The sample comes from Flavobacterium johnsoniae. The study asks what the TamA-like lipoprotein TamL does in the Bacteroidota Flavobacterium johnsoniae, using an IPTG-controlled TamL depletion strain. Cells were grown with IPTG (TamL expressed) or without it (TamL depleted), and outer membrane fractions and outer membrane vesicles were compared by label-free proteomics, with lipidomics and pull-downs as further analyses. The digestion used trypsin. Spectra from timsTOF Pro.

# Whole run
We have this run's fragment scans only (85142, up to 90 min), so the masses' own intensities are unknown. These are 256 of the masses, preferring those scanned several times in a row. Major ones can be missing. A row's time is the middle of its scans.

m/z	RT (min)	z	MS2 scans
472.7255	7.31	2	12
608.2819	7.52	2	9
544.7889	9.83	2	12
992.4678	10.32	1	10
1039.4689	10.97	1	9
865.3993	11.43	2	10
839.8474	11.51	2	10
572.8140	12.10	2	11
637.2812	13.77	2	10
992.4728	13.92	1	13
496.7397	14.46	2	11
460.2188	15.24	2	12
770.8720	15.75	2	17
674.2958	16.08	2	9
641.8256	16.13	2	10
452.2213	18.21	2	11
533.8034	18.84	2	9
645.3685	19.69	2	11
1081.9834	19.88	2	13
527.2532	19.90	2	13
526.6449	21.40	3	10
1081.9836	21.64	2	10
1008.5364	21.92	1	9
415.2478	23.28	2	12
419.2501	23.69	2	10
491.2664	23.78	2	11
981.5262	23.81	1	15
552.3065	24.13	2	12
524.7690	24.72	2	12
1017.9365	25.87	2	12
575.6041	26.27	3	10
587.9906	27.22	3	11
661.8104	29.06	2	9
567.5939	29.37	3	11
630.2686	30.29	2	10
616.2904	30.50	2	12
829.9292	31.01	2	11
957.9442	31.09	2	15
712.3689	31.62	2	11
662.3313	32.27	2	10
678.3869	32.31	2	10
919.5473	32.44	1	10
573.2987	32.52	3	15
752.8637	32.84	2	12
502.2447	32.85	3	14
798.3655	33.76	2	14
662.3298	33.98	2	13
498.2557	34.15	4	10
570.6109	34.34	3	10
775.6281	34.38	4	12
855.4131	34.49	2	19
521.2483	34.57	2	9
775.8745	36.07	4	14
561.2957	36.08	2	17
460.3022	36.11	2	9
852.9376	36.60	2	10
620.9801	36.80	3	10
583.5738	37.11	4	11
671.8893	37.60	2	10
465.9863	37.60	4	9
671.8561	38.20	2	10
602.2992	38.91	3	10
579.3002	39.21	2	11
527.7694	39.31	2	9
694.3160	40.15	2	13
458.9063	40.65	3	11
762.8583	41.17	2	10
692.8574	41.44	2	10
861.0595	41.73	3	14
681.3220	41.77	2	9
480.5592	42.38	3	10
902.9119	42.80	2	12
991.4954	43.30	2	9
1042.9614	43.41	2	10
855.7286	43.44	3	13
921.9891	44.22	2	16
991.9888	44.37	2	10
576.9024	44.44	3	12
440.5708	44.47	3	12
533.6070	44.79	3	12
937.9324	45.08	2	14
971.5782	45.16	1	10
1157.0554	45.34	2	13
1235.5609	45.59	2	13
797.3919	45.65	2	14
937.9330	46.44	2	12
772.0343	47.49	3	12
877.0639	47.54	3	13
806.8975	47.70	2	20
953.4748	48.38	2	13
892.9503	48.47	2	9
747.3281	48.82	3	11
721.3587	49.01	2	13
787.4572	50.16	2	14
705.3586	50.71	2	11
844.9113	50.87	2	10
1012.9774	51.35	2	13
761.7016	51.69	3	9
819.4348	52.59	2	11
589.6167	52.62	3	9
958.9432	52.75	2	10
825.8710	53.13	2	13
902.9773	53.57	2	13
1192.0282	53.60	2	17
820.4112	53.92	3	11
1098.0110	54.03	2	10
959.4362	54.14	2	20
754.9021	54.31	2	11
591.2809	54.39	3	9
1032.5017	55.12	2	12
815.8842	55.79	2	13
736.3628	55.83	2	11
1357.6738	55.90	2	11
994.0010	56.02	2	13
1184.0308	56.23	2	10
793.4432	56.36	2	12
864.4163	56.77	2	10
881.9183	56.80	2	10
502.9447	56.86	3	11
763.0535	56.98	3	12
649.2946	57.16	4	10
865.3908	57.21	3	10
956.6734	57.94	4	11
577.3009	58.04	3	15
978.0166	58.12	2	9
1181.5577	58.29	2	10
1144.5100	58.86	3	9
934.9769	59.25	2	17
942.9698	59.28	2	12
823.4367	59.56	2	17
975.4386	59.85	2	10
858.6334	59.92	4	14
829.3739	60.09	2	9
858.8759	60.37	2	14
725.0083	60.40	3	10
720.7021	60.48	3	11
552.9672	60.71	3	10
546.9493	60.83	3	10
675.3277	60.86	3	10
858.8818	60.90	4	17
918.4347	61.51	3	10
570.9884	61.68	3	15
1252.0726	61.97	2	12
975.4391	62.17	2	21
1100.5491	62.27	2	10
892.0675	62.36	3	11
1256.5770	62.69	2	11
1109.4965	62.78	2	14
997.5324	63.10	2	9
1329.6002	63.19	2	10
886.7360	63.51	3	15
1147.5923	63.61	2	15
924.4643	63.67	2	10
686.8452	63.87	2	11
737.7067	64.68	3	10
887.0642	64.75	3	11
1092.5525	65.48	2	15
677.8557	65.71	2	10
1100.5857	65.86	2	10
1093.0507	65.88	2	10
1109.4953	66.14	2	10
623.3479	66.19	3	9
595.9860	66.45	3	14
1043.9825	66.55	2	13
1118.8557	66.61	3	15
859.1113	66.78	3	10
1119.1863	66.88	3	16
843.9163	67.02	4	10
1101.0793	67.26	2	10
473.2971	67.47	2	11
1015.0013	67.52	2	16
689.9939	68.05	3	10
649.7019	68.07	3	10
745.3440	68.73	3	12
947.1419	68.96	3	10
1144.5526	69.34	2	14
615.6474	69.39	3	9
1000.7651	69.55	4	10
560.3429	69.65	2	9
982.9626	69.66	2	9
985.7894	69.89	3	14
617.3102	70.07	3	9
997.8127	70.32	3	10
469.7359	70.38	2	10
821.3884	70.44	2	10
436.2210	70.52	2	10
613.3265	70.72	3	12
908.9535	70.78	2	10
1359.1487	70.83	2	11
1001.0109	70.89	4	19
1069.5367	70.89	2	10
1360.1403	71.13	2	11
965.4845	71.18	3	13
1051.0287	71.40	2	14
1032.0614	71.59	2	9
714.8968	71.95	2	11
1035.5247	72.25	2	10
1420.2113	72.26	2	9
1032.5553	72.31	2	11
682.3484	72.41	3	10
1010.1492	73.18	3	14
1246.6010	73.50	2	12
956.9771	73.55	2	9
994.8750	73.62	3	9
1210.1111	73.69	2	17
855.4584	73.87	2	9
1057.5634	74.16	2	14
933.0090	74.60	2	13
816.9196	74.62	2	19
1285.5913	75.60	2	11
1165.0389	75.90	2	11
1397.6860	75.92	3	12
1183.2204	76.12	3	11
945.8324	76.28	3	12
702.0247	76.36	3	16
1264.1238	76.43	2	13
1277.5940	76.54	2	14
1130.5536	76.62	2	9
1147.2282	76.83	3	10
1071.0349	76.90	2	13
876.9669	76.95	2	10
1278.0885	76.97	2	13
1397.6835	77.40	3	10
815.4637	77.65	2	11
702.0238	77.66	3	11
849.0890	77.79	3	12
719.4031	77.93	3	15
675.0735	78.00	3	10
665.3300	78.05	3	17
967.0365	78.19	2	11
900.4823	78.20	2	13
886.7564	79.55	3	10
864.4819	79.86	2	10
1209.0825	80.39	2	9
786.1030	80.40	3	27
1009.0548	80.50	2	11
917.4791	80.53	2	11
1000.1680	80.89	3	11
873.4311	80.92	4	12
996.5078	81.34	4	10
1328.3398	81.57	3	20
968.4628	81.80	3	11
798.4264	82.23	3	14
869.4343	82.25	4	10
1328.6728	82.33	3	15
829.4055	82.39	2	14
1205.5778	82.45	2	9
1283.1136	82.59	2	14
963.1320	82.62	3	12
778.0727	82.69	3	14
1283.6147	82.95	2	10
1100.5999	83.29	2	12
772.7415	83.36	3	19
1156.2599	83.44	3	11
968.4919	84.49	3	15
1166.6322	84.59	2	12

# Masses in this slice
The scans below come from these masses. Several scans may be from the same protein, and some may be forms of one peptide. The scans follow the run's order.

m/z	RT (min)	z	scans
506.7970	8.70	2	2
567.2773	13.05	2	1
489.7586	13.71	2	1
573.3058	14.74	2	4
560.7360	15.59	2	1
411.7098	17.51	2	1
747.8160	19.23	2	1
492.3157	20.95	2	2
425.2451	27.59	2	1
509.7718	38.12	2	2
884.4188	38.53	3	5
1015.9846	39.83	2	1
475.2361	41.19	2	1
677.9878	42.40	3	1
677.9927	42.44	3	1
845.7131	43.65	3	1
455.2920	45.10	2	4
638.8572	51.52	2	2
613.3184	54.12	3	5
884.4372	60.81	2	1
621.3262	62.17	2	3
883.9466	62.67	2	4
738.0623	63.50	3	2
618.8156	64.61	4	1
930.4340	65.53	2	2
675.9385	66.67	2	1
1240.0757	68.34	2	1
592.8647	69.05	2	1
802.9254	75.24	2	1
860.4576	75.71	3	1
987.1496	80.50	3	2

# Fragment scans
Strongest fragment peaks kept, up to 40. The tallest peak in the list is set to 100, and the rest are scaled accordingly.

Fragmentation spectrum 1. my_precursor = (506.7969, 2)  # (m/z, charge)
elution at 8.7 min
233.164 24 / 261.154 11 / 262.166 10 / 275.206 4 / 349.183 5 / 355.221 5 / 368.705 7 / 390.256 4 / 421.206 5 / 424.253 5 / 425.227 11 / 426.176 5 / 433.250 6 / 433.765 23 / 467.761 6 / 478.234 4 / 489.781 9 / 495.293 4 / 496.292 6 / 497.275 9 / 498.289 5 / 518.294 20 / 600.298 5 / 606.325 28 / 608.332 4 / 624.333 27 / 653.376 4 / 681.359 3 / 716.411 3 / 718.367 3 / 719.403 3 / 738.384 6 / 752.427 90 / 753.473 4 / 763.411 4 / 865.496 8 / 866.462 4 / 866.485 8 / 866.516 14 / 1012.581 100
Leading candidate: FIKEYGKK [99%]
Fragment annotation:
| m/z | ion |
|---|---|
| 233.164 | a2+ |
| 275.206 | y2+ |
| 421.206 | internal KEY |
| 424.253 | y7-H2O++ |
| 425.227 | b7-NH3++ |
| 495.293 | y4+ |
| 498.289 | precursor-NH3++ |
| 518.294 | b4+ |
| 606.325 | y5-H2O+ |
| 624.333 | y5+ |
| 681.359 | b5+ |
| 738.384 | b6+ |
| 752.427 | y6+ |
| 866.485 | b7+ |
| 1012.581 | precursor+ |

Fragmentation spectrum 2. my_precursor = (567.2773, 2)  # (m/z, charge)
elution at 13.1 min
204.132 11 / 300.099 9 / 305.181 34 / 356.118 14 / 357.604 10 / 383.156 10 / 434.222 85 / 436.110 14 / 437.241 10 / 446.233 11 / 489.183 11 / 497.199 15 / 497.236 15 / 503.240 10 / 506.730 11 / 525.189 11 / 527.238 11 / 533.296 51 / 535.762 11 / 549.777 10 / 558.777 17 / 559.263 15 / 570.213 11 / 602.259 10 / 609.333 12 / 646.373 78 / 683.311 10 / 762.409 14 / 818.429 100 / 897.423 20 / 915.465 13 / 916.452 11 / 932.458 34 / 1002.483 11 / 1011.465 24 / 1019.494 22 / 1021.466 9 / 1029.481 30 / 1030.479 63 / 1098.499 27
Leading candidate: NSNGDLVETGK [99%]
Fragment annotation:
| m/z | ion |
|---|---|
| 204.132 | y2+ |
| 305.181 | y3+ |
| 356.118 | b4-NH3+ |
| 434.222 | y4+ |
| 533.296 | y5+ |
| 646.373 | y6+ |
| 818.429 | y8+ |
| 932.458 | y9+ |
| 1002.483 | y10-NH3+ |
| 1019.494 | y10+ |

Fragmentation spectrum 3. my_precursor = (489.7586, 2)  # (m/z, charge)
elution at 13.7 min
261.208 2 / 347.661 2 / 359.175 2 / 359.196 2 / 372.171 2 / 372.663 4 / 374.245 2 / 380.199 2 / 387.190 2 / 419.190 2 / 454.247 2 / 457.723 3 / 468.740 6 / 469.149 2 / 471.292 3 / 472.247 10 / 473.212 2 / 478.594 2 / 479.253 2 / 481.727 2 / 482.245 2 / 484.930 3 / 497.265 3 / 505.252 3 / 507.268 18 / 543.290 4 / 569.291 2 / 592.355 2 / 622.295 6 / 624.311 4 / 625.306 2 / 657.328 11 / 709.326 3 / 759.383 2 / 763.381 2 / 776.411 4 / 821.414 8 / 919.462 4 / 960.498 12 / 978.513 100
Leading candidate: RISDANFR [99%]
Fragment annotation:
| m/z | ion |
|---|---|
| 387.190 | internal ISDA |
| 472.247 | b4+ |
| 507.268 | y4+ |
| 543.290 | b5+ |
| 622.295 | y5+ |
| 657.328 | b6+ |
| 709.326 | y6+ |
| 978.513 | precursor+ |

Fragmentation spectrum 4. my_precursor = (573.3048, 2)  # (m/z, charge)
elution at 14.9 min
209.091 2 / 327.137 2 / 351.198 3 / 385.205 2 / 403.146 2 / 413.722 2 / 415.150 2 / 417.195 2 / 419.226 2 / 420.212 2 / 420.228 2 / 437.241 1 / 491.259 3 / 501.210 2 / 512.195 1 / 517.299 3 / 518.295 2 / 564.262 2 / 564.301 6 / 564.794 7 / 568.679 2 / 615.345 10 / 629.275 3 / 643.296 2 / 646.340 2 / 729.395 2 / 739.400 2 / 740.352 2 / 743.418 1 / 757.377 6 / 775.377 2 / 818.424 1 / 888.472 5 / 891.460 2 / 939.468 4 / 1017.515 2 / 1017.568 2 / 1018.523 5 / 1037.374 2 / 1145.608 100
Leading candidate: KELEEQLEK [95%]
Fragment annotation:
| m/z | ion |
|---|---|
| 517.299 | y4+ |
| 564.301 | precursor-H2O++ |
| 564.794 | precursor-NH3++ |
| 646.340 | y5+ |
| 740.352 | b6-NH3+ |
| 757.377 | b6+ |
| 775.377 | y6+ |
| 888.472 | y7+ |
| 1017.515 | y8+ |
| 1145.608 | precursor+ |

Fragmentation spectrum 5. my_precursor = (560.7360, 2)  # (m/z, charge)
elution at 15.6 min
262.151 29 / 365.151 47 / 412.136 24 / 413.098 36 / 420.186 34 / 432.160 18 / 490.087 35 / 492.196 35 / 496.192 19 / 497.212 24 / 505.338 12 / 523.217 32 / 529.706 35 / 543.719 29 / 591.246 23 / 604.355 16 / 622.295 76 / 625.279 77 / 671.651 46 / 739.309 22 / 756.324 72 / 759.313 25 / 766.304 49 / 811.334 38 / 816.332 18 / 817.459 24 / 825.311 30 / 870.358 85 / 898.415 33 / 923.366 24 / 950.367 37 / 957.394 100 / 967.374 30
Leading candidate: YSNMGEYKE [99%]
Fragment annotation:
| m/z | ion |
|---|---|
| 365.151 | b3+ |
| 496.192 | b4+ |
| 625.279 | y5+ |
| 739.309 | y6-NH3+ |
| 756.324 | y6+ |
| 870.358 | y7+ |
| 957.394 | y8+ |

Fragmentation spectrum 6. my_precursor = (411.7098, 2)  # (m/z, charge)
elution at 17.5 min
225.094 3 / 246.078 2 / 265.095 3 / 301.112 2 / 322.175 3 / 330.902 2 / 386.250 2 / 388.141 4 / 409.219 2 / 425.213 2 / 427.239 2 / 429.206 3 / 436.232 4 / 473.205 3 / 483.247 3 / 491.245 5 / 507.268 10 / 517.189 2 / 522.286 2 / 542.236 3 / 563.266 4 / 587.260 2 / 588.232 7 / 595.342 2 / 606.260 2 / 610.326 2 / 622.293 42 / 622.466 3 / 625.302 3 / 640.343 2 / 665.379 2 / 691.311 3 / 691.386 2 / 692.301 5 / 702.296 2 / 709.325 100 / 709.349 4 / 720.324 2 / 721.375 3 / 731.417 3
Against scan 3, the neutral mass is about 156.10 Da lighter. Shared peaks include scan 3's y4+, y5+ and y6+.
Leading candidate: ISDANFR [99%]
Fragment annotation:
| m/z | ion |
|---|---|
| 301.112 | internal DAN |
| 436.232 | y3+ |
| 507.268 | y4+ |
| 622.293 | y5+ |
| 691.311 | y6-H2O+ |
| 692.301 | y6-NH3+ |
| 709.325 | y6+ |

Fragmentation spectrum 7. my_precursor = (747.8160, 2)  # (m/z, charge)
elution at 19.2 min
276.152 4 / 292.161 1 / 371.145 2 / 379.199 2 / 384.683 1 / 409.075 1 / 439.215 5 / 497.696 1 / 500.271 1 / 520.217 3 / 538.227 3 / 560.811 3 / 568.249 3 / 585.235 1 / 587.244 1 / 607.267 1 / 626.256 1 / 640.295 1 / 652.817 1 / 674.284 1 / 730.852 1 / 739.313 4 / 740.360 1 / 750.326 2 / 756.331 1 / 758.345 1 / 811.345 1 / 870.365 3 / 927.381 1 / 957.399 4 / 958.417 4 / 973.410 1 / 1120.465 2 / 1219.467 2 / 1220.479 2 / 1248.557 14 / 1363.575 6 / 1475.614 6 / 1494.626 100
Compared with scan 5, the neutral mass is about 374.16 Da heavier. Shared peaks include scan 5's y6+ and y8+. Shifted by that mass: that scan's b3+ to 739.313 (b6+ here), b4+ to 870.365 (b7+ here).
Leading candidate: MDKYSNMGEYKE [99%]
Fragment annotation:
| m/z | ion |
|---|---|
| 276.152 | y2+ |
| 379.199 | internal KYS |
| 439.215 | y3+ |
| 520.217 | b4-H2O+ |
| 538.227 | b4+ |
| 607.267 | b5-H2O+ |
| 674.284 | b11++ |
| 739.313 | b6+ |
| 756.331 | y6+ |
| 870.365 | b7+ |
| 927.381 | b8+ |
| 957.399 | y8+ |
| 1120.465 | y9+ |
| 1219.467 | b10+ |
| 1220.479 | b10+ iso1 |
| 1248.557 | y10+ |
| 1363.575 | y11+ |
| 1494.626 | precursor+ |

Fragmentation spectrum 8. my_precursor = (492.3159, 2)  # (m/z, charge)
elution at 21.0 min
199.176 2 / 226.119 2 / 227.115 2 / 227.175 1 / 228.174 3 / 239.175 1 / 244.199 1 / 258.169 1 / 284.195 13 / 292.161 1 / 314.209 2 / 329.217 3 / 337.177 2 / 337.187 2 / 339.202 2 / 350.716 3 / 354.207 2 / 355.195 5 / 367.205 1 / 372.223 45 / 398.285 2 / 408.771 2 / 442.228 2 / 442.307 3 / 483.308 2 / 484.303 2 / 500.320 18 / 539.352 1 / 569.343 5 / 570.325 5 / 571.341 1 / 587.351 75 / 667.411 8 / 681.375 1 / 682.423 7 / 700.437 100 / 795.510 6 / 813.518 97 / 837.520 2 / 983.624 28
Leading candidate: GILLSKPQK [99%]
Fragment annotation:
| m/z | ion |
|---|---|
| 226.119 | internal PQ |
| 227.175 | internal IL |
| 284.195 | b3+ |
| 314.209 | internal LLS |
| 329.217 | internal LSK |
| 350.716 | y6++ |
| 355.195 | y3-NH3+ |
| 372.223 | y3+ |
| 483.308 | precursor-H2O++ |
| 500.320 | y4+ |
| 569.343 | y5-H2O+ |
| 570.325 | y5-NH3+ |
| 587.351 | y5+ |
| 682.423 | y6-H2O+ |
| 700.437 | y6+ |
| 795.510 | y7-H2O+ |
| 813.518 | y7+ |
| 837.520 | b8+ |
| 983.624 | precursor+ |

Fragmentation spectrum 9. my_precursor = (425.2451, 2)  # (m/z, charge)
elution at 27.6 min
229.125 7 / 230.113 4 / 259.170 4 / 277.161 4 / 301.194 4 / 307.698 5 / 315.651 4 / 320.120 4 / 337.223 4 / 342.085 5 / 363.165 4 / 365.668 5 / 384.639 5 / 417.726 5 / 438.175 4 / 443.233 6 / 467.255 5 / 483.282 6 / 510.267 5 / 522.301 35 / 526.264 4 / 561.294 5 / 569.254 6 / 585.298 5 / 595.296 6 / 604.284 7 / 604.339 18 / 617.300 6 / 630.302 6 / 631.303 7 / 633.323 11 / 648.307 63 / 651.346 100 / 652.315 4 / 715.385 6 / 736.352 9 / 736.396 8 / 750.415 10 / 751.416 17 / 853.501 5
Leading candidate: VVEYLAR [95%]
Fragment annotation:
| m/z | ion |
|---|---|
| 229.125 | y2-NH3+ |
| 522.301 | y4+ |
| 604.339 | b5+ |
| 651.346 | y5+ |
| 750.415 | y6+ |

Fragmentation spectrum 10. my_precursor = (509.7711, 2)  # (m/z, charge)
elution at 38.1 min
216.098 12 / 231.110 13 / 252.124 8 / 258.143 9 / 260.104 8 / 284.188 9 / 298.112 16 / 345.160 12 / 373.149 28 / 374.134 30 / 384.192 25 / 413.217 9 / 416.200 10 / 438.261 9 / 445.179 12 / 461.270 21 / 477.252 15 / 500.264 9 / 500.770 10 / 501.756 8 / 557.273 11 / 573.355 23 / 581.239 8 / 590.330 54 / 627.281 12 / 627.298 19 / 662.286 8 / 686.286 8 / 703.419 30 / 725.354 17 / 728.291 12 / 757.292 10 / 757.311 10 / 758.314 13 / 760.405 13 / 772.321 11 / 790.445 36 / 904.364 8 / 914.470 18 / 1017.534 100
Leading candidate: NNSILAC(cam)VK [99%]
Fragment annotation:
| m/z | ion |
|---|---|
| 298.112 | b3-H2O+ |
| 345.160 | internal LAC(cam) |
| 477.252 | y4+ |
| 500.770 | precursor-H2O++ |
| 590.330 | y5+ |
| 703.419 | y6+ |
| 790.445 | y7+ |

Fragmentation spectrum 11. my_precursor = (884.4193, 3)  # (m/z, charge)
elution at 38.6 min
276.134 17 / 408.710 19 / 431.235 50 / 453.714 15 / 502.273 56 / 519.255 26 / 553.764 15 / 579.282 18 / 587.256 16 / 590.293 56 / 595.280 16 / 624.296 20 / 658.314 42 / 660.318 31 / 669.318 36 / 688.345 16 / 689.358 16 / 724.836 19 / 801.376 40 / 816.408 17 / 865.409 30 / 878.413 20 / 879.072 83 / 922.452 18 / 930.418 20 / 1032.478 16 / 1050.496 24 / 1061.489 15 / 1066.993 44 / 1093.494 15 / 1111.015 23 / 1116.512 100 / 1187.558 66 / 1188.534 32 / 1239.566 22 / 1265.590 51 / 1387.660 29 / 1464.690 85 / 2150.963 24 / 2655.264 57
Leading candidate: FKQDAANFQSQAQAN(deam)GQQWAQQR [75%]; else FKQDAANFQSQAQANGQ(deam)QWAQQR [20%]
Fragment annotation for the first candidate:
| m/z | ion |
|---|---|
| 276.134 | internal FQ |
| 408.710 | y6++ |
| 431.235 | y3+ |
| 502.273 | y4+ |
| 519.255 | b4+ |
| 590.293 | b5+ |
| 624.296 | b11-H2O++ |
| 658.314 | y11++ |
| 688.345 | y5+ |
| 801.376 | y14++ |
| 816.408 | y6+ |
| 865.409 | y15++ |
| 878.413 | precursor-H2O+++ |
| 922.452 | b8+ |
| 930.418 | y16-NH3++ |
| 1032.478 | b9-H2O+ |
| 1050.496 | b9+ |
| 1066.993 | y19++ |
| 1111.015 | b20++ |
| 1116.512 | y9+ |
| 1187.558 | y10+ |
| 1188.534 | y21++ |
| 1265.590 | b11+ |
| 1464.690 | b13+ |

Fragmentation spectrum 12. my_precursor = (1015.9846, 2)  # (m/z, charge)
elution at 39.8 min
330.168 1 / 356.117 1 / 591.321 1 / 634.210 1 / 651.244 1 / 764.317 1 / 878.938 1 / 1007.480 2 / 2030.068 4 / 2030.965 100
Leading candidate: YNSNGDLVETGKYSQDLK [60%]; else something else [40%]
Fragment annotation:
| m/z | ion |
|---|---|
| 634.210 | b6-NH3+ |
| 651.244 | b6+ |
| 764.317 | b7+ |
| 1007.480 | precursor-NH3++ |
| 2030.965 | precursor+ |

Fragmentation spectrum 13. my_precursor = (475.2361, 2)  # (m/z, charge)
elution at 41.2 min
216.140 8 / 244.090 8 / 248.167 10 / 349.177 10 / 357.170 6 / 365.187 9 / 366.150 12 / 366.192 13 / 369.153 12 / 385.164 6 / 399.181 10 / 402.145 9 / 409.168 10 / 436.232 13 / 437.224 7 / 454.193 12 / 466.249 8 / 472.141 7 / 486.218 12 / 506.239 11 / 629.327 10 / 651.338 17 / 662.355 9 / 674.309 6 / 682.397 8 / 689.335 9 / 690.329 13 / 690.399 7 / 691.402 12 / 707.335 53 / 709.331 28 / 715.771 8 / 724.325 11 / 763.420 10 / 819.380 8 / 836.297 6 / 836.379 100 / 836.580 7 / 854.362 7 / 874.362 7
Leading candidate: IENEVSMK [98%]
Fragment annotation:
| m/z | ion |
|---|---|
| 357.170 | b3+ |
| 365.187 | y3+ |
| 486.218 | b4+ |
| 689.335 | y6-H2O+ |
| 707.335 | y6+ |
| 836.379 | y7+ |

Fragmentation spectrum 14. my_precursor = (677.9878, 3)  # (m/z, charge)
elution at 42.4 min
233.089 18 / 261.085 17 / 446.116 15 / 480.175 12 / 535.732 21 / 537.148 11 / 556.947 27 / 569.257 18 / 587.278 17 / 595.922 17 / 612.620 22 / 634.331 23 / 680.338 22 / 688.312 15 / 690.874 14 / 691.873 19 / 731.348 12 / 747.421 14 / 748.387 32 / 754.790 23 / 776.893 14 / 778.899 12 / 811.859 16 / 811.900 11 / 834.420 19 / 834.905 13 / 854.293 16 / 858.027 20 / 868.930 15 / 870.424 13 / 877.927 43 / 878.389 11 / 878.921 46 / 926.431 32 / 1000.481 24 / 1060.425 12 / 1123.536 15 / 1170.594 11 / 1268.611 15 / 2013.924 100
Leading candidate: YNSN(deam)GDLVETGKYSQDLK [90%]
Fragment annotation:
| m/z | ion |
|---|---|
| 261.085 | b2-NH3+ |
| 480.175 | b4+ |
| 634.331 | y11++ |
| 690.874 | y12++ |
| 748.387 | y13++ |
| 776.893 | y14++ |
| 868.930 | y16-H2O++ |
| 877.927 | y16++ |
| 926.431 | y17-NH3++ |

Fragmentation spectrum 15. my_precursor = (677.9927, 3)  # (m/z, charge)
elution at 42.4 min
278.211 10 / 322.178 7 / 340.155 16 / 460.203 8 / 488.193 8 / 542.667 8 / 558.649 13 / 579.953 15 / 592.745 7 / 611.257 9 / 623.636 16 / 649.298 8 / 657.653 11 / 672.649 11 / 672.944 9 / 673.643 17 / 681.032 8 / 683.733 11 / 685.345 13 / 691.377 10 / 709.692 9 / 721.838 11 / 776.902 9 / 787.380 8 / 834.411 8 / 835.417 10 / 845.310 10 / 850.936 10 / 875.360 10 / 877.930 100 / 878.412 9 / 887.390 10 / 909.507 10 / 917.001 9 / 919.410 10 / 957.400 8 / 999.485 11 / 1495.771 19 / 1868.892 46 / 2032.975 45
Leading candidate: YNSN(deam)GDLVETGKYSQDLK [55%]; else something else [45%]
Fragment annotation:
| m/z | ion |
|---|---|
| 623.636 | y17+++ |
| 721.838 | b13++ |
| 776.902 | y14++ |
| 834.411 | y15++ |
| 877.930 | y16++ |
| 1495.771 | y13+ |
| 1868.892 | y17+ |

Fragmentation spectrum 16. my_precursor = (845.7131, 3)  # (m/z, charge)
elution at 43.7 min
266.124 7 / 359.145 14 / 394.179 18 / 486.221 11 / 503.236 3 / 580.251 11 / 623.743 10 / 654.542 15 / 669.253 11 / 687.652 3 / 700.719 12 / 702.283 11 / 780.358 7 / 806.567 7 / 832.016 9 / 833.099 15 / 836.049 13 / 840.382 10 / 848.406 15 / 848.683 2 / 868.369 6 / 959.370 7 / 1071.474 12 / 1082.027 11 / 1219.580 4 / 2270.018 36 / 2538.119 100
Leading candidate: HQQGETDYLTFC(cam)NHAGQC(cam)GIAK [60%]; else something else [40%]
Fragment annotation:
| m/z | ion |
|---|---|
| 266.124 | b2+ |
| 394.179 | b3+ |
| 580.251 | b5+ |
| 780.358 | y14-NH3++ |
| 959.370 | b8+ |
| 1071.474 | y19++ |
| 2270.018 | y20+ |

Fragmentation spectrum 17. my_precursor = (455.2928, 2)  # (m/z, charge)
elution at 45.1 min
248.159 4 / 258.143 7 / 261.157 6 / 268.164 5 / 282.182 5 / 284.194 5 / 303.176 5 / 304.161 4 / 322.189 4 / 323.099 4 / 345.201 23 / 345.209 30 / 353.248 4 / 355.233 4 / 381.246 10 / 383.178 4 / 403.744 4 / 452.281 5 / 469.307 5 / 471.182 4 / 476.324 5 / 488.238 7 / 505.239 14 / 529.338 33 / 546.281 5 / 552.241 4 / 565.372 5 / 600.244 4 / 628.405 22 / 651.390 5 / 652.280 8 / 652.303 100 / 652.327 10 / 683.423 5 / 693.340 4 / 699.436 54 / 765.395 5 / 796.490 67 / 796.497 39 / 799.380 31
Leading candidate: LPAVLAPTK [99%]
Fragment annotation:
| m/z | ion |
|---|---|
| 248.159 | y2+ |
| 268.164 | internal PAV |
| 282.182 | b3+ |
| 284.194 | internal AVL |
| 345.209 | y3+ |
| 355.233 | internal AVLA |
| 381.246 | b4+ |
| 476.324 | b5-H2O+ |
| 529.338 | y5+ |
| 565.372 | b6+ |
| 628.405 | y6+ |
| 699.436 | y7+ |
| 796.490 | y8+ |

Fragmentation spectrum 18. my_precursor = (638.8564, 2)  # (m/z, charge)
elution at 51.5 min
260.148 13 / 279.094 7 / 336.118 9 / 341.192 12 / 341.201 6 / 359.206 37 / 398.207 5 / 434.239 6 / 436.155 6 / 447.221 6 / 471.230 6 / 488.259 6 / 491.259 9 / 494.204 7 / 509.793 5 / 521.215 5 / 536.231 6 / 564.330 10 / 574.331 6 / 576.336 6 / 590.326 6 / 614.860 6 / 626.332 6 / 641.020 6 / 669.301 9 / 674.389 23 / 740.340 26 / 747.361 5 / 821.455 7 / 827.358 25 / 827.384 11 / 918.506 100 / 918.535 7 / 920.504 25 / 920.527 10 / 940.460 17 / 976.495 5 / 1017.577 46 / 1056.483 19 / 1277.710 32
Leading candidate: MKVPFGIAQTGK [90%]
Fragment annotation:
| m/z | ion |
|---|---|
| 341.201 | b3-H2O+ |
| 359.206 | b3+ |
| 564.330 | y11-H2O++ |
| 674.389 | y7+ |
| 821.455 | y8+ |
| 918.506 | y9+ |
| 1017.577 | y10+ |
Probably mixed in: GYDLSANNM(ox)FK, charge 2, m/z 638.29; its peaks: b3+ 336.118, y5+ 669.301, y6+ 740.340, y8+ 940.460

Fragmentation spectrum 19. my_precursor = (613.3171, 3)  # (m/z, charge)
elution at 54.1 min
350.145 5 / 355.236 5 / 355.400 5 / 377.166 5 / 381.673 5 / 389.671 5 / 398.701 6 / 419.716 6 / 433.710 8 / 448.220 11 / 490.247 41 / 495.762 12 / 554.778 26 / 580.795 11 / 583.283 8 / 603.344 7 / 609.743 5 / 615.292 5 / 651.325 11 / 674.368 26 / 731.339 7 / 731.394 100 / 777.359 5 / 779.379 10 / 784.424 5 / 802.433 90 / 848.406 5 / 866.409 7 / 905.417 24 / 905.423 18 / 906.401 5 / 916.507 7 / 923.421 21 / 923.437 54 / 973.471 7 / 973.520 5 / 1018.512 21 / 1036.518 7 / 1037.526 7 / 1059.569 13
Leading candidate: GGTIHNAQSGIAGALLDDK [99%]
Fragment annotation:
| m/z | ion |
|---|---|
| 355.236 | internal GALL |
| 377.166 | y3+ |
| 433.710 | b9++ |
| 490.247 | y4+ |
| 603.344 | y5+ |
| 651.325 | b7+ |
| 674.368 | y6+ |
| 731.394 | y7+ |
| 779.379 | b8+ |
| 784.424 | y8-H2O+ |
| 802.433 | y8+ |
| 848.406 | b9-H2O+ |
| 866.409 | b9+ |
| 905.423 | b10-H2O+ |
| 906.401 | b10-NH3+ |
| 923.437 | b10+ |
| 1018.512 | b11-H2O+ |
| 1036.518 | b11+ |
| 1037.526 | b11+ iso1 |
| 1059.569 | y11+ |

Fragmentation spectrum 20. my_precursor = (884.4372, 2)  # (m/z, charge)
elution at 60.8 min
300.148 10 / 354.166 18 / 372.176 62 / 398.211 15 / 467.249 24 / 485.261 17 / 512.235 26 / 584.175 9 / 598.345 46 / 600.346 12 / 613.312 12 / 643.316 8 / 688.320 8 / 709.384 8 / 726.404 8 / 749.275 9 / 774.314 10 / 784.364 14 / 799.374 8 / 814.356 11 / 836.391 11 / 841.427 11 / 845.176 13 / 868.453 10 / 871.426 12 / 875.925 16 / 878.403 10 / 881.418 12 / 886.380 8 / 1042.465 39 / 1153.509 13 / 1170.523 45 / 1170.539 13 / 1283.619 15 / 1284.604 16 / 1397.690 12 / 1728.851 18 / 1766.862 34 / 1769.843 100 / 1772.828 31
Leading candidate: ELEIIQDSNTLN(deam)SYK [80%]; else something else [20%]
Fragment annotation:
| m/z | ion |
|---|---|
| 354.166 | b3-H2O+ |
| 372.176 | b3+ |
| 467.249 | b4-H2O+ |
| 485.261 | b4+ |
| 512.235 | y4+ |
| 598.345 | b5+ |
| 709.384 | b6-NH3+ |
| 726.404 | b6+ |
| 841.427 | b7+ |
| 875.925 | precursor-NH3++ |
| 1042.465 | y9+ |
| 1153.509 | y10-NH3+ |
| 1170.523 | y10+ |
| 1283.619 | y11+ |

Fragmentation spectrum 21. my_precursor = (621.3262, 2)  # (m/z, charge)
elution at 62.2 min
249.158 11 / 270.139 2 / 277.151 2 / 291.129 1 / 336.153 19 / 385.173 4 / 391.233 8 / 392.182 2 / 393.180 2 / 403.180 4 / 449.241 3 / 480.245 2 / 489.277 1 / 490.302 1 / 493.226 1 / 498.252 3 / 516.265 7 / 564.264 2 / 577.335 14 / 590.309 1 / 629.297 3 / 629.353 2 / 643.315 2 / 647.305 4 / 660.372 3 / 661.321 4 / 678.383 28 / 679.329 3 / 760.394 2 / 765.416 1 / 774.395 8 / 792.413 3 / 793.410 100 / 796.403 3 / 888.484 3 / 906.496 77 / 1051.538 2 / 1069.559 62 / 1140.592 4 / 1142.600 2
Leading candidate: TAYIDTSVLMK [99%]
Fragment annotation:
| m/z | ion |
|---|---|
| 336.153 | b3+ |
| 391.233 | y3+ |
| 392.182 | internal YID |
| 403.180 | internal DTSV |
| 449.241 | b4+ |
| 490.302 | y4+ |
| 493.226 | internal YIDT |
| 564.264 | b5+ |
| 577.335 | y5+ |
| 647.305 | b6-H2O+ |
| 660.372 | y6-H2O+ |
| 678.383 | y6+ |
| 793.410 | y7+ |
| 888.484 | y8-H2O+ |
| 906.496 | y8+ |
| 1051.538 | y9-H2O+ |
| 1069.559 | y9+ |
| 1140.592 | y10+ |

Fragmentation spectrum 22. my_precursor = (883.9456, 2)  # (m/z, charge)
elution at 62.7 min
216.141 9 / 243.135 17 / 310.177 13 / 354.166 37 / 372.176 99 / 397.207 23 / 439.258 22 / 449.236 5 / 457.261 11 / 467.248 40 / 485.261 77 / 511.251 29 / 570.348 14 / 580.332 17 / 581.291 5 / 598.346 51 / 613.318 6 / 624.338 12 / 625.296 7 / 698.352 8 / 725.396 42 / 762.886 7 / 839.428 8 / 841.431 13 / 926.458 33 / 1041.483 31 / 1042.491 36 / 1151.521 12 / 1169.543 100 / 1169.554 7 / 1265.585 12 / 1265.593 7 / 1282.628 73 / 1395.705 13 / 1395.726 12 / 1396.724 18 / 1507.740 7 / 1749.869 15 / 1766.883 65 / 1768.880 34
Leading candidate: ELEIIQDSNTLNSYK [99%]
Fragment annotation:
| m/z | ion |
|---|---|
| 243.135 | b2+ |
| 310.177 | y2+ |
| 354.166 | b3-H2O+ |
| 372.176 | b3+ |
| 397.207 | y3+ |
| 467.248 | b4-H2O+ |
| 485.261 | b4+ |
| 511.251 | y4+ |
| 570.348 | a5+ |
| 580.332 | b5-H2O+ |
| 598.346 | b5+ |
| 624.338 | y5+ |
| 698.352 | y12++ |
| 762.886 | y13++ |
| 839.428 | y7+ |
| 841.431 | b7+ |
| 926.458 | y8+ |
| 1041.483 | y9+ |
| 1042.491 | b9+ |
| 1151.521 | y10-H2O+ |
| 1169.543 | y10+ |
| 1265.593 | y11-NH3+ |
| 1282.628 | y11+ |
| 1395.705 | y12+ |
| 1507.740 | y13-NH3+ |
| 1766.883 | precursor+ |

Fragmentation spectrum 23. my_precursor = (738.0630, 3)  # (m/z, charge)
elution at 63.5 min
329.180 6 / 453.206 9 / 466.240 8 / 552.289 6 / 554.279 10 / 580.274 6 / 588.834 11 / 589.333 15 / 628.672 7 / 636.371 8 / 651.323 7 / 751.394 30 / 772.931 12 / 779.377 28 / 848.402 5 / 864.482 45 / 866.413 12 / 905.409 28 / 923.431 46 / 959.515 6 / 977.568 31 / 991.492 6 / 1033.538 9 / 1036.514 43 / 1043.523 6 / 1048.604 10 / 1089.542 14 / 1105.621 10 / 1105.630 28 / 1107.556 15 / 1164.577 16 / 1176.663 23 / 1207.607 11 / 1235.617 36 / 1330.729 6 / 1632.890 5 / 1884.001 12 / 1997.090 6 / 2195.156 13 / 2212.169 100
Against scan 19, the neutral mass is about 374.24 Da heavier. The peaks in common include scan 19's b7+, b8+, b9+, b10+ and b11+. Moved by the same mass: scan 19's y3+ to 751.394 (y6+ here), y4+ to 864.482 (y7+ here), y5+ to 977.568 (y8+ here), y6+ to 1048.604 (y9+ here), y7+ to 1105.621 (y10+ here).
Leading candidate: GGTIHNAQSGIAGALLDDKFVK [99%]
Fragment annotation:
| m/z | ion |
|---|---|
| 329.180 | b4+ |
| 466.240 | b5+ |
| 554.279 | b12++ |
| 588.834 | y11++ |
| 589.333 | y11++ iso1 |
| 636.371 | y5+ |
| 651.323 | b7+ |
| 751.394 | y6+ |
| 772.931 | y15-NH3++ |
| 779.377 | b8+ |
| 848.402 | b9-H2O+ |
| 864.482 | y7+ |
| 866.413 | b9+ |
| 905.409 | b10-H2O+ |
| 923.431 | b10+ |
| 977.568 | y8+ |
| 1033.538 | b21++ |
| 1036.514 | b11+ |
| 1048.604 | y9+ |
| 1089.542 | b12-H2O+ |
| 1105.621 | y10+ |
| 1107.556 | b12+ |
| 1164.577 | b13+ |
| 1176.663 | y11+ |
| 1235.617 | b14+ |
| 1632.890 | y16+ |
| 1884.001 | y18+ |
| 1997.090 | y19+ |
| 2212.169 | precursor+ |

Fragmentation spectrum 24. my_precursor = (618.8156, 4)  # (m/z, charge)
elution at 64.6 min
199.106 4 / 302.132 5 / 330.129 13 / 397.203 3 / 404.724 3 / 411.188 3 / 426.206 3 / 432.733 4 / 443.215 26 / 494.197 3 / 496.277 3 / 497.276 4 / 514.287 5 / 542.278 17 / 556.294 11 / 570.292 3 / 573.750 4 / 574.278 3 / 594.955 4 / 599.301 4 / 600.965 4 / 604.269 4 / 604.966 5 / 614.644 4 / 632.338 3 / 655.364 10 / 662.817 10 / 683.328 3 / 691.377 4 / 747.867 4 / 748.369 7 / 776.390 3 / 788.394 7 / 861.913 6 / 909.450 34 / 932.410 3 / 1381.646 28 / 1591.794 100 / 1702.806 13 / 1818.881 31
Leading candidate: LVDDVIPEPLGGAHYDRETTFK [90%]
Fragment annotation:
| m/z | ion |
|---|---|
| 330.129 | internal VDD |
| 443.215 | b4+ |
| 496.277 | y4+ |
| 514.287 | a5+ |
| 542.278 | b5+ |
| 574.278 | y15+++ |
| 655.364 | b6+ |
| 662.817 | y11++ |
| 747.867 | y13++ |
| 748.369 | y13++ iso1 |
| 909.450 | y16++ |
| 1381.646 | y12+ |
| 1591.794 | y14+ |
| 1702.806 | y15-H2O+ |

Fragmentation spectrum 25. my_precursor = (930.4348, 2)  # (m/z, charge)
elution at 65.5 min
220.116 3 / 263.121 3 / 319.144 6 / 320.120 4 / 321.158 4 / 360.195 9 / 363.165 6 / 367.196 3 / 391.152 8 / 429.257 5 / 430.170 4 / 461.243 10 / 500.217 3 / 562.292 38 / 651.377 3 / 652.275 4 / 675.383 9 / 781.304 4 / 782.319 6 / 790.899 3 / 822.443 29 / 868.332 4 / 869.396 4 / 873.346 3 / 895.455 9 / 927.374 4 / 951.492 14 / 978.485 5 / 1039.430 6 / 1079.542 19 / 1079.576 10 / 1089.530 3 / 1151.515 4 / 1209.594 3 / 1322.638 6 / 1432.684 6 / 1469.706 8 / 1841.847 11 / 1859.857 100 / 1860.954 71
Leading candidate: FGDAFNEQEFITTNAR [99%]
Fragment annotation:
| m/z | ion |
|---|---|
| 320.120 | b3+ |
| 360.195 | y3+ |
| 461.243 | y4+ |
| 562.292 | y5+ |
| 652.275 | b6+ |
| 675.383 | y6+ |
| 781.304 | b7+ |
| 822.443 | y7+ |
| 951.492 | y8+ |
| 1079.542 | y9+ |
| 1322.638 | y11+ |
| 1469.706 | y12+ |
| 1859.857 | precursor+ |

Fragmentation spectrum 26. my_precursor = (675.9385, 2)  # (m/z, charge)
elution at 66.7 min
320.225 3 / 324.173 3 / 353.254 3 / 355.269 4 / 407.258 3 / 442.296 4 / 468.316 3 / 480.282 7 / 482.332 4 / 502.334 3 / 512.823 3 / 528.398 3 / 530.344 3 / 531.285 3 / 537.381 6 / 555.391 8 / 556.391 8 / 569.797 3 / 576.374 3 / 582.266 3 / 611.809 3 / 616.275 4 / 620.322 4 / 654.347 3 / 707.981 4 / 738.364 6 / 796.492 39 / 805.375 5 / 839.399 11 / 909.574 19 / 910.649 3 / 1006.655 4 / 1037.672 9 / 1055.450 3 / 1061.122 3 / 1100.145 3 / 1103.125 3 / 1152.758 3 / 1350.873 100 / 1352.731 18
Leading candidate: TVLKLPAVLAPTK [90%]
Fragment annotation:
| m/z | ion |
|---|---|
| 355.269 | internal LKL |
| 442.296 | b4+ |
| 468.316 | b9++ |
| 537.381 | b5-H2O+ |
| 555.391 | b5+ |
| 796.492 | y8+ |
| 909.574 | y9+ |
| 1006.655 | b10+ |
| 1037.672 | y10+ |
| 1350.873 | precursor+ |

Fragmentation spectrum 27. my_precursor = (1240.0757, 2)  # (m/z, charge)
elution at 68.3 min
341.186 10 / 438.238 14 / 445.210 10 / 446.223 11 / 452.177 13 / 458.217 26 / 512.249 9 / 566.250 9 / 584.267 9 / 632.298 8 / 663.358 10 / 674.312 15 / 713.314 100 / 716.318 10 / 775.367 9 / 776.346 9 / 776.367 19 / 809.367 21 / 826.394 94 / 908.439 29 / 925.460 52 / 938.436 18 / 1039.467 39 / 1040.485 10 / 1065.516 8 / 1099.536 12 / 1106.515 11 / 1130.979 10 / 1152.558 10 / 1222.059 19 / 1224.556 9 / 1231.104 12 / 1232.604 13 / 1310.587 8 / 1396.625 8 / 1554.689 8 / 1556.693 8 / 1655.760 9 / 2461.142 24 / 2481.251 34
Leading candidate: none found

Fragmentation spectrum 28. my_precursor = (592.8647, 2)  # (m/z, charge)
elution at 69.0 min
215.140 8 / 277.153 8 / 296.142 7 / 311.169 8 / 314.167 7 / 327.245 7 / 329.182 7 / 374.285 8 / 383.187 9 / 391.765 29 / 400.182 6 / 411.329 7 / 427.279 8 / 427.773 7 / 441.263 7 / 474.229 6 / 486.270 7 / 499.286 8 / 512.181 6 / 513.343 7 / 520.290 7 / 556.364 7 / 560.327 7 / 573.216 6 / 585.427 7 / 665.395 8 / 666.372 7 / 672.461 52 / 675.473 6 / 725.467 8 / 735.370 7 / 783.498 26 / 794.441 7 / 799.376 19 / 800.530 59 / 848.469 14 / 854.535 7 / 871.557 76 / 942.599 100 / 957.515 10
Leading candidate: EIAAQSLVLLK [99%]
Fragment annotation:
| m/z | ion |
|---|---|
| 215.140 | a2+ |
| 311.169 | internal QSL-H2O |
| 314.167 | b3+ |
| 329.182 | internal QSL |
| 391.765 | y7-H2O++ |
| 427.279 | y8-H2O++ |
| 427.773 | y8-NH3++ |
| 585.427 | y5+ |
| 672.461 | y6+ |
| 783.498 | y7-NH3+ |
| 794.441 | b8-H2O+ |
| 800.530 | y7+ |
| 854.535 | y8-NH3+ |
| 871.557 | y8+ |
| 942.599 | y9+ |

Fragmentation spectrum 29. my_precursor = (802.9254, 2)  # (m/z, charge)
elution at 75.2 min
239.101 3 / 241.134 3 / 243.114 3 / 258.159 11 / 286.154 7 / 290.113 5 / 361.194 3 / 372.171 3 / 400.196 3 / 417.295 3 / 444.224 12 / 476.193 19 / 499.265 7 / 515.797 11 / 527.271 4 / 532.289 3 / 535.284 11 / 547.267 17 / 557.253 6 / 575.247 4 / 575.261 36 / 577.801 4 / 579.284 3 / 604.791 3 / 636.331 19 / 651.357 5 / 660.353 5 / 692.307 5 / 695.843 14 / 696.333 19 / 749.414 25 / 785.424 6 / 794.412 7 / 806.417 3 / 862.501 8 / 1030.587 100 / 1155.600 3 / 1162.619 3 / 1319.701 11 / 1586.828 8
Leading candidate: WVTGMPALLTSATTR [99%]
Fragment annotation:
| m/z | ion |
|---|---|
| 258.159 | a2+ |
| 286.154 | b2+ |
| 444.224 | b4+ |
| 515.797 | y10++ |
| 535.284 | y5+ |
| 547.267 | a5+ |
| 557.253 | b5-H2O+ |
| 575.261 | b5+ |
| 636.331 | y6+ |
| 660.353 | y13++ |
| 749.414 | y7+ |
| 794.412 | precursor-NH3++ |
| 862.501 | y8+ |
| 1030.587 | y10+ |
| 1319.701 | y13+ |

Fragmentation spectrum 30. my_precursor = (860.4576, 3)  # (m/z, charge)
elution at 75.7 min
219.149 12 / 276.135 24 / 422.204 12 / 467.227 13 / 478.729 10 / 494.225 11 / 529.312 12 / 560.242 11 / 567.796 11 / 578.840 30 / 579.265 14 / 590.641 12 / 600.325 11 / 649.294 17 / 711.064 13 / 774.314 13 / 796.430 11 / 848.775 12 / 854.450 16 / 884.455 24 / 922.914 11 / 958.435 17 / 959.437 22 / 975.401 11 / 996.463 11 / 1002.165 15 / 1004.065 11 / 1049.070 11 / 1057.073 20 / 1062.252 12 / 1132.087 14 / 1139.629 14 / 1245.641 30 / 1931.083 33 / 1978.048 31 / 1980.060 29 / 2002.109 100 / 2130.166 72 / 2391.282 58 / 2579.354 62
Leading candidate: TSNFQAETVQVFAPVNKDILMVK [60%]; else something else [40%]
Fragment annotation:
| m/z | ion |
|---|---|
| 276.135 | internal FQ |
| 560.242 | b5-H2O+ |
| 578.840 | y10++ |
| 649.294 | b6+ |
| 854.450 | precursor-H2O+++ |
| 1057.073 | y19-NH3++ |
| 1931.083 | y17+ |
| 2002.109 | y18+ |
| 2130.166 | y19+ |
| 2391.282 | y21+ |
| 2579.354 | precursor+ |

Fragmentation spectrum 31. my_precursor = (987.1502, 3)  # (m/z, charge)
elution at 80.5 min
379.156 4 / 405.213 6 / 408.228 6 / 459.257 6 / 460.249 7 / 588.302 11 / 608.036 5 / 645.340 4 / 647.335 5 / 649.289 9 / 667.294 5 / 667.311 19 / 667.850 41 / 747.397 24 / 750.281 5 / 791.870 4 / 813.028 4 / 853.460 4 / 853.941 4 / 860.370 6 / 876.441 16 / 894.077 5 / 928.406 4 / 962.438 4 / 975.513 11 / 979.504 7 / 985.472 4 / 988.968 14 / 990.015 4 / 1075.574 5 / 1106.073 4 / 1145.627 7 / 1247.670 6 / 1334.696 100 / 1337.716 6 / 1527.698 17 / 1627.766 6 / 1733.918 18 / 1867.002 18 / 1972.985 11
Leading candidate: LQYFDPELNENYVPYVVETSVGLDR [90%]
Fragment annotation:
| m/z | ion |
|---|---|
| 405.213 | b3+ |
| 459.257 | internal VPYV |
| 460.249 | y4+ |
| 588.302 | internal PYVVE |
| 667.311 | b5+ |
| 667.850 | y12++ |
| 747.397 | y7+ |
| 876.441 | y8+ |
| 975.513 | y9+ |
| 1334.696 | y12+ |

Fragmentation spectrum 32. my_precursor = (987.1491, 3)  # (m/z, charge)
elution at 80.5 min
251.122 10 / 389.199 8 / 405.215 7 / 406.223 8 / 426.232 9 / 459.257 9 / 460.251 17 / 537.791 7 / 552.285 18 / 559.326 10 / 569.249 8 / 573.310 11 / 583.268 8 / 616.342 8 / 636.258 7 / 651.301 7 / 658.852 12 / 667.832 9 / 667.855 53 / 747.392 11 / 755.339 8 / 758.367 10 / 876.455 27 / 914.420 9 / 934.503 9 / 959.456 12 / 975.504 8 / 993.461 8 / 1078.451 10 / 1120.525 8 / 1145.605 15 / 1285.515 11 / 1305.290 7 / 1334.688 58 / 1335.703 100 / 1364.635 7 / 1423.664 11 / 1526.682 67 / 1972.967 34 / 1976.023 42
The same precursor as scan 31 and at about the same time. The peaks in common include that scan's b3+, y4+, y7+, y8+, y9+, y12+ and y12++.
Leading candidate: LQYFDPELNENYVPYVVETSVGLDR [99%]
Fragment annotation:
| m/z | ion |
|---|---|
| 405.215 | b3+ |
| 459.257 | internal VPYV |
| 460.251 | y4+ |
| 537.791 | y10++ |
| 552.285 | b4+ |
| 559.326 | y5+ |
| 583.268 | internal PELNE |
| 658.852 | y12-H2O++ |
| 667.855 | y12++ |
| 747.392 | y7+ |
| 876.455 | y8+ |
| 975.504 | y9+ |
| 1120.525 | b9+ |
| 1334.688 | y12+ |
| 1423.664 | y24++ |
| 1526.682 | b12+ |

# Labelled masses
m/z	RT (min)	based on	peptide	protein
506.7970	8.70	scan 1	FIKEYGKK	Periplasmic chaperone for outer membrane proteins Skp (A0A1M5RKK8)
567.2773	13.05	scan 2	NSNGDLVETGK	MORN repeat protein (A5FMC4)
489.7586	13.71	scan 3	RISDANFR	MORN repeat protein (A5FMC4)
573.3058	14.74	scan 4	KELEEQLEK	accA
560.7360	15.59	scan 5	YSNMGEYKE	accA
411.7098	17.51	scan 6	ISDANFR	MORN repeat protein (A5FMC4)
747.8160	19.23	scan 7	MDKYSNMGEYKE	accA
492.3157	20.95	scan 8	GILLSKPQK	MORN repeat protein (A5FMC4)
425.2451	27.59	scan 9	VVEYLAR	glyQS
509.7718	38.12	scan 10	NNSILAC(cam)VK	Periplasmic beta-glucosidase (A5FE32)
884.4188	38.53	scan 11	FKQDAANFQSQAQAN(deam)GQQWAQQR (site uncertain)	Periplasmic chaperone for outer membrane proteins Skp (A0A1M5RKK8)
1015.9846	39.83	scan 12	YNSNGDLVETGKYSQDLK (uncertain)	MORN repeat protein (A5FMC4), if the peptide is right
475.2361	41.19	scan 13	IENEVSMK	glyQS
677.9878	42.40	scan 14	YNSN(deam)GDLVETGKYSQDLK	MORN repeat protein (A5FMC4)
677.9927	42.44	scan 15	YNSN(deam)GDLVETGKYSQDLK (uncertain)	MORN repeat protein (A5FMC4), if the peptide is right
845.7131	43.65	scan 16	HQQGETDYLTFC(cam)NHAGQC(cam)GIAK (uncertain)	Uncharacterized conserved protein YbcV, DUF1398 family (A0A1M5M3F6), if the peptide is right
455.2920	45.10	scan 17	LPAVLAPTK	glyQS
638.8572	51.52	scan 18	MKVPFGIAQTGK	glyQS
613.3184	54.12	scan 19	GGTIHNAQSGIAGALLDDK	MORN repeat protein (A5FMC4)
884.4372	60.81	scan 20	ELEIIQDSNTLN(deam)SYK (uncertain)	MORN repeat protein (A5FMC4), if the peptide is right
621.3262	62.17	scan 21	TAYIDTSVLMK	Periplasmic chaperone for outer membrane proteins Skp (A0A1M5RKK8)
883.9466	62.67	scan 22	ELEIIQDSNTLNSYK	MORN repeat protein (A5FMC4)
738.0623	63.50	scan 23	GGTIHNAQSGIAGALLDDKFVK	MORN repeat protein (A5FMC4)
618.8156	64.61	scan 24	LVDDVIPEPLGGAHYDRETTFK	accA
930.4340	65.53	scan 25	FGDAFNEQEFITTNAR	glyQS
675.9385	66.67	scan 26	TVLKLPAVLAPTK	glyQS
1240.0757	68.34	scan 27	unknown	-
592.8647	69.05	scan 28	EIAAQSLVLLK	Periplasmic beta-glucosidase (A5FE32)
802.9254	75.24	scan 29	WVTGMPALLTSATTR	Hypothetical lipoprotein (A5FBZ6)
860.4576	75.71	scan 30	TSNFQAETVQVFAPVNKDILMVK (uncertain)	Hypothetical lipoprotein (A5FBZ6), if the peptide is right
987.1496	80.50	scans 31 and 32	LQYFDPELNENYVPYVVETSVGLDR	glyQS

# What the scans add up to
- Scans 1, 11 and 21: 3 peptides of Periplasmic chaperone for outer membrane proteins Skp (SAMN05444388_108179, A0A1M5RKK8). These scans cover residues 28-38, 68-90 and 130-137 of its 192 residues.
- Scans 2, 3, 6, 8, 14, 19, 22 and 23: 8 peptides of MORN repeat protein (Fjoh_0610, A5FMC4). These scans cover residues 29-36, 59-80, 129-146, 164-172 and 197-211 of its 262 residues. Scans 12, 15 and 20 may belong here too.
- Scans 4, 5, 7 and 24: 4 peptides of Acetyl-coenzyme A carboxylase carboxyl transferase subunit alpha (accA, A5FNY7). These scans cover residues 11-19, 259-280 and 306-317 of its 317 residues.
- Scans 9, 13, 17, 18, 25, 26, 31 and 32: 7 peptides of Glycine--tRNA ligase (glyQS, A0A1M5RV21). These scans cover residues 128-150, 236-247, 355-379, 401-413 and 500-507 of its 513 residues.
- Scans 10 and 28: 2 peptides of Periplasmic beta-glucosidase (Fjoh_3521, A5FE32). These scans cover residues 202-210 and 387-397 of its 766 residues.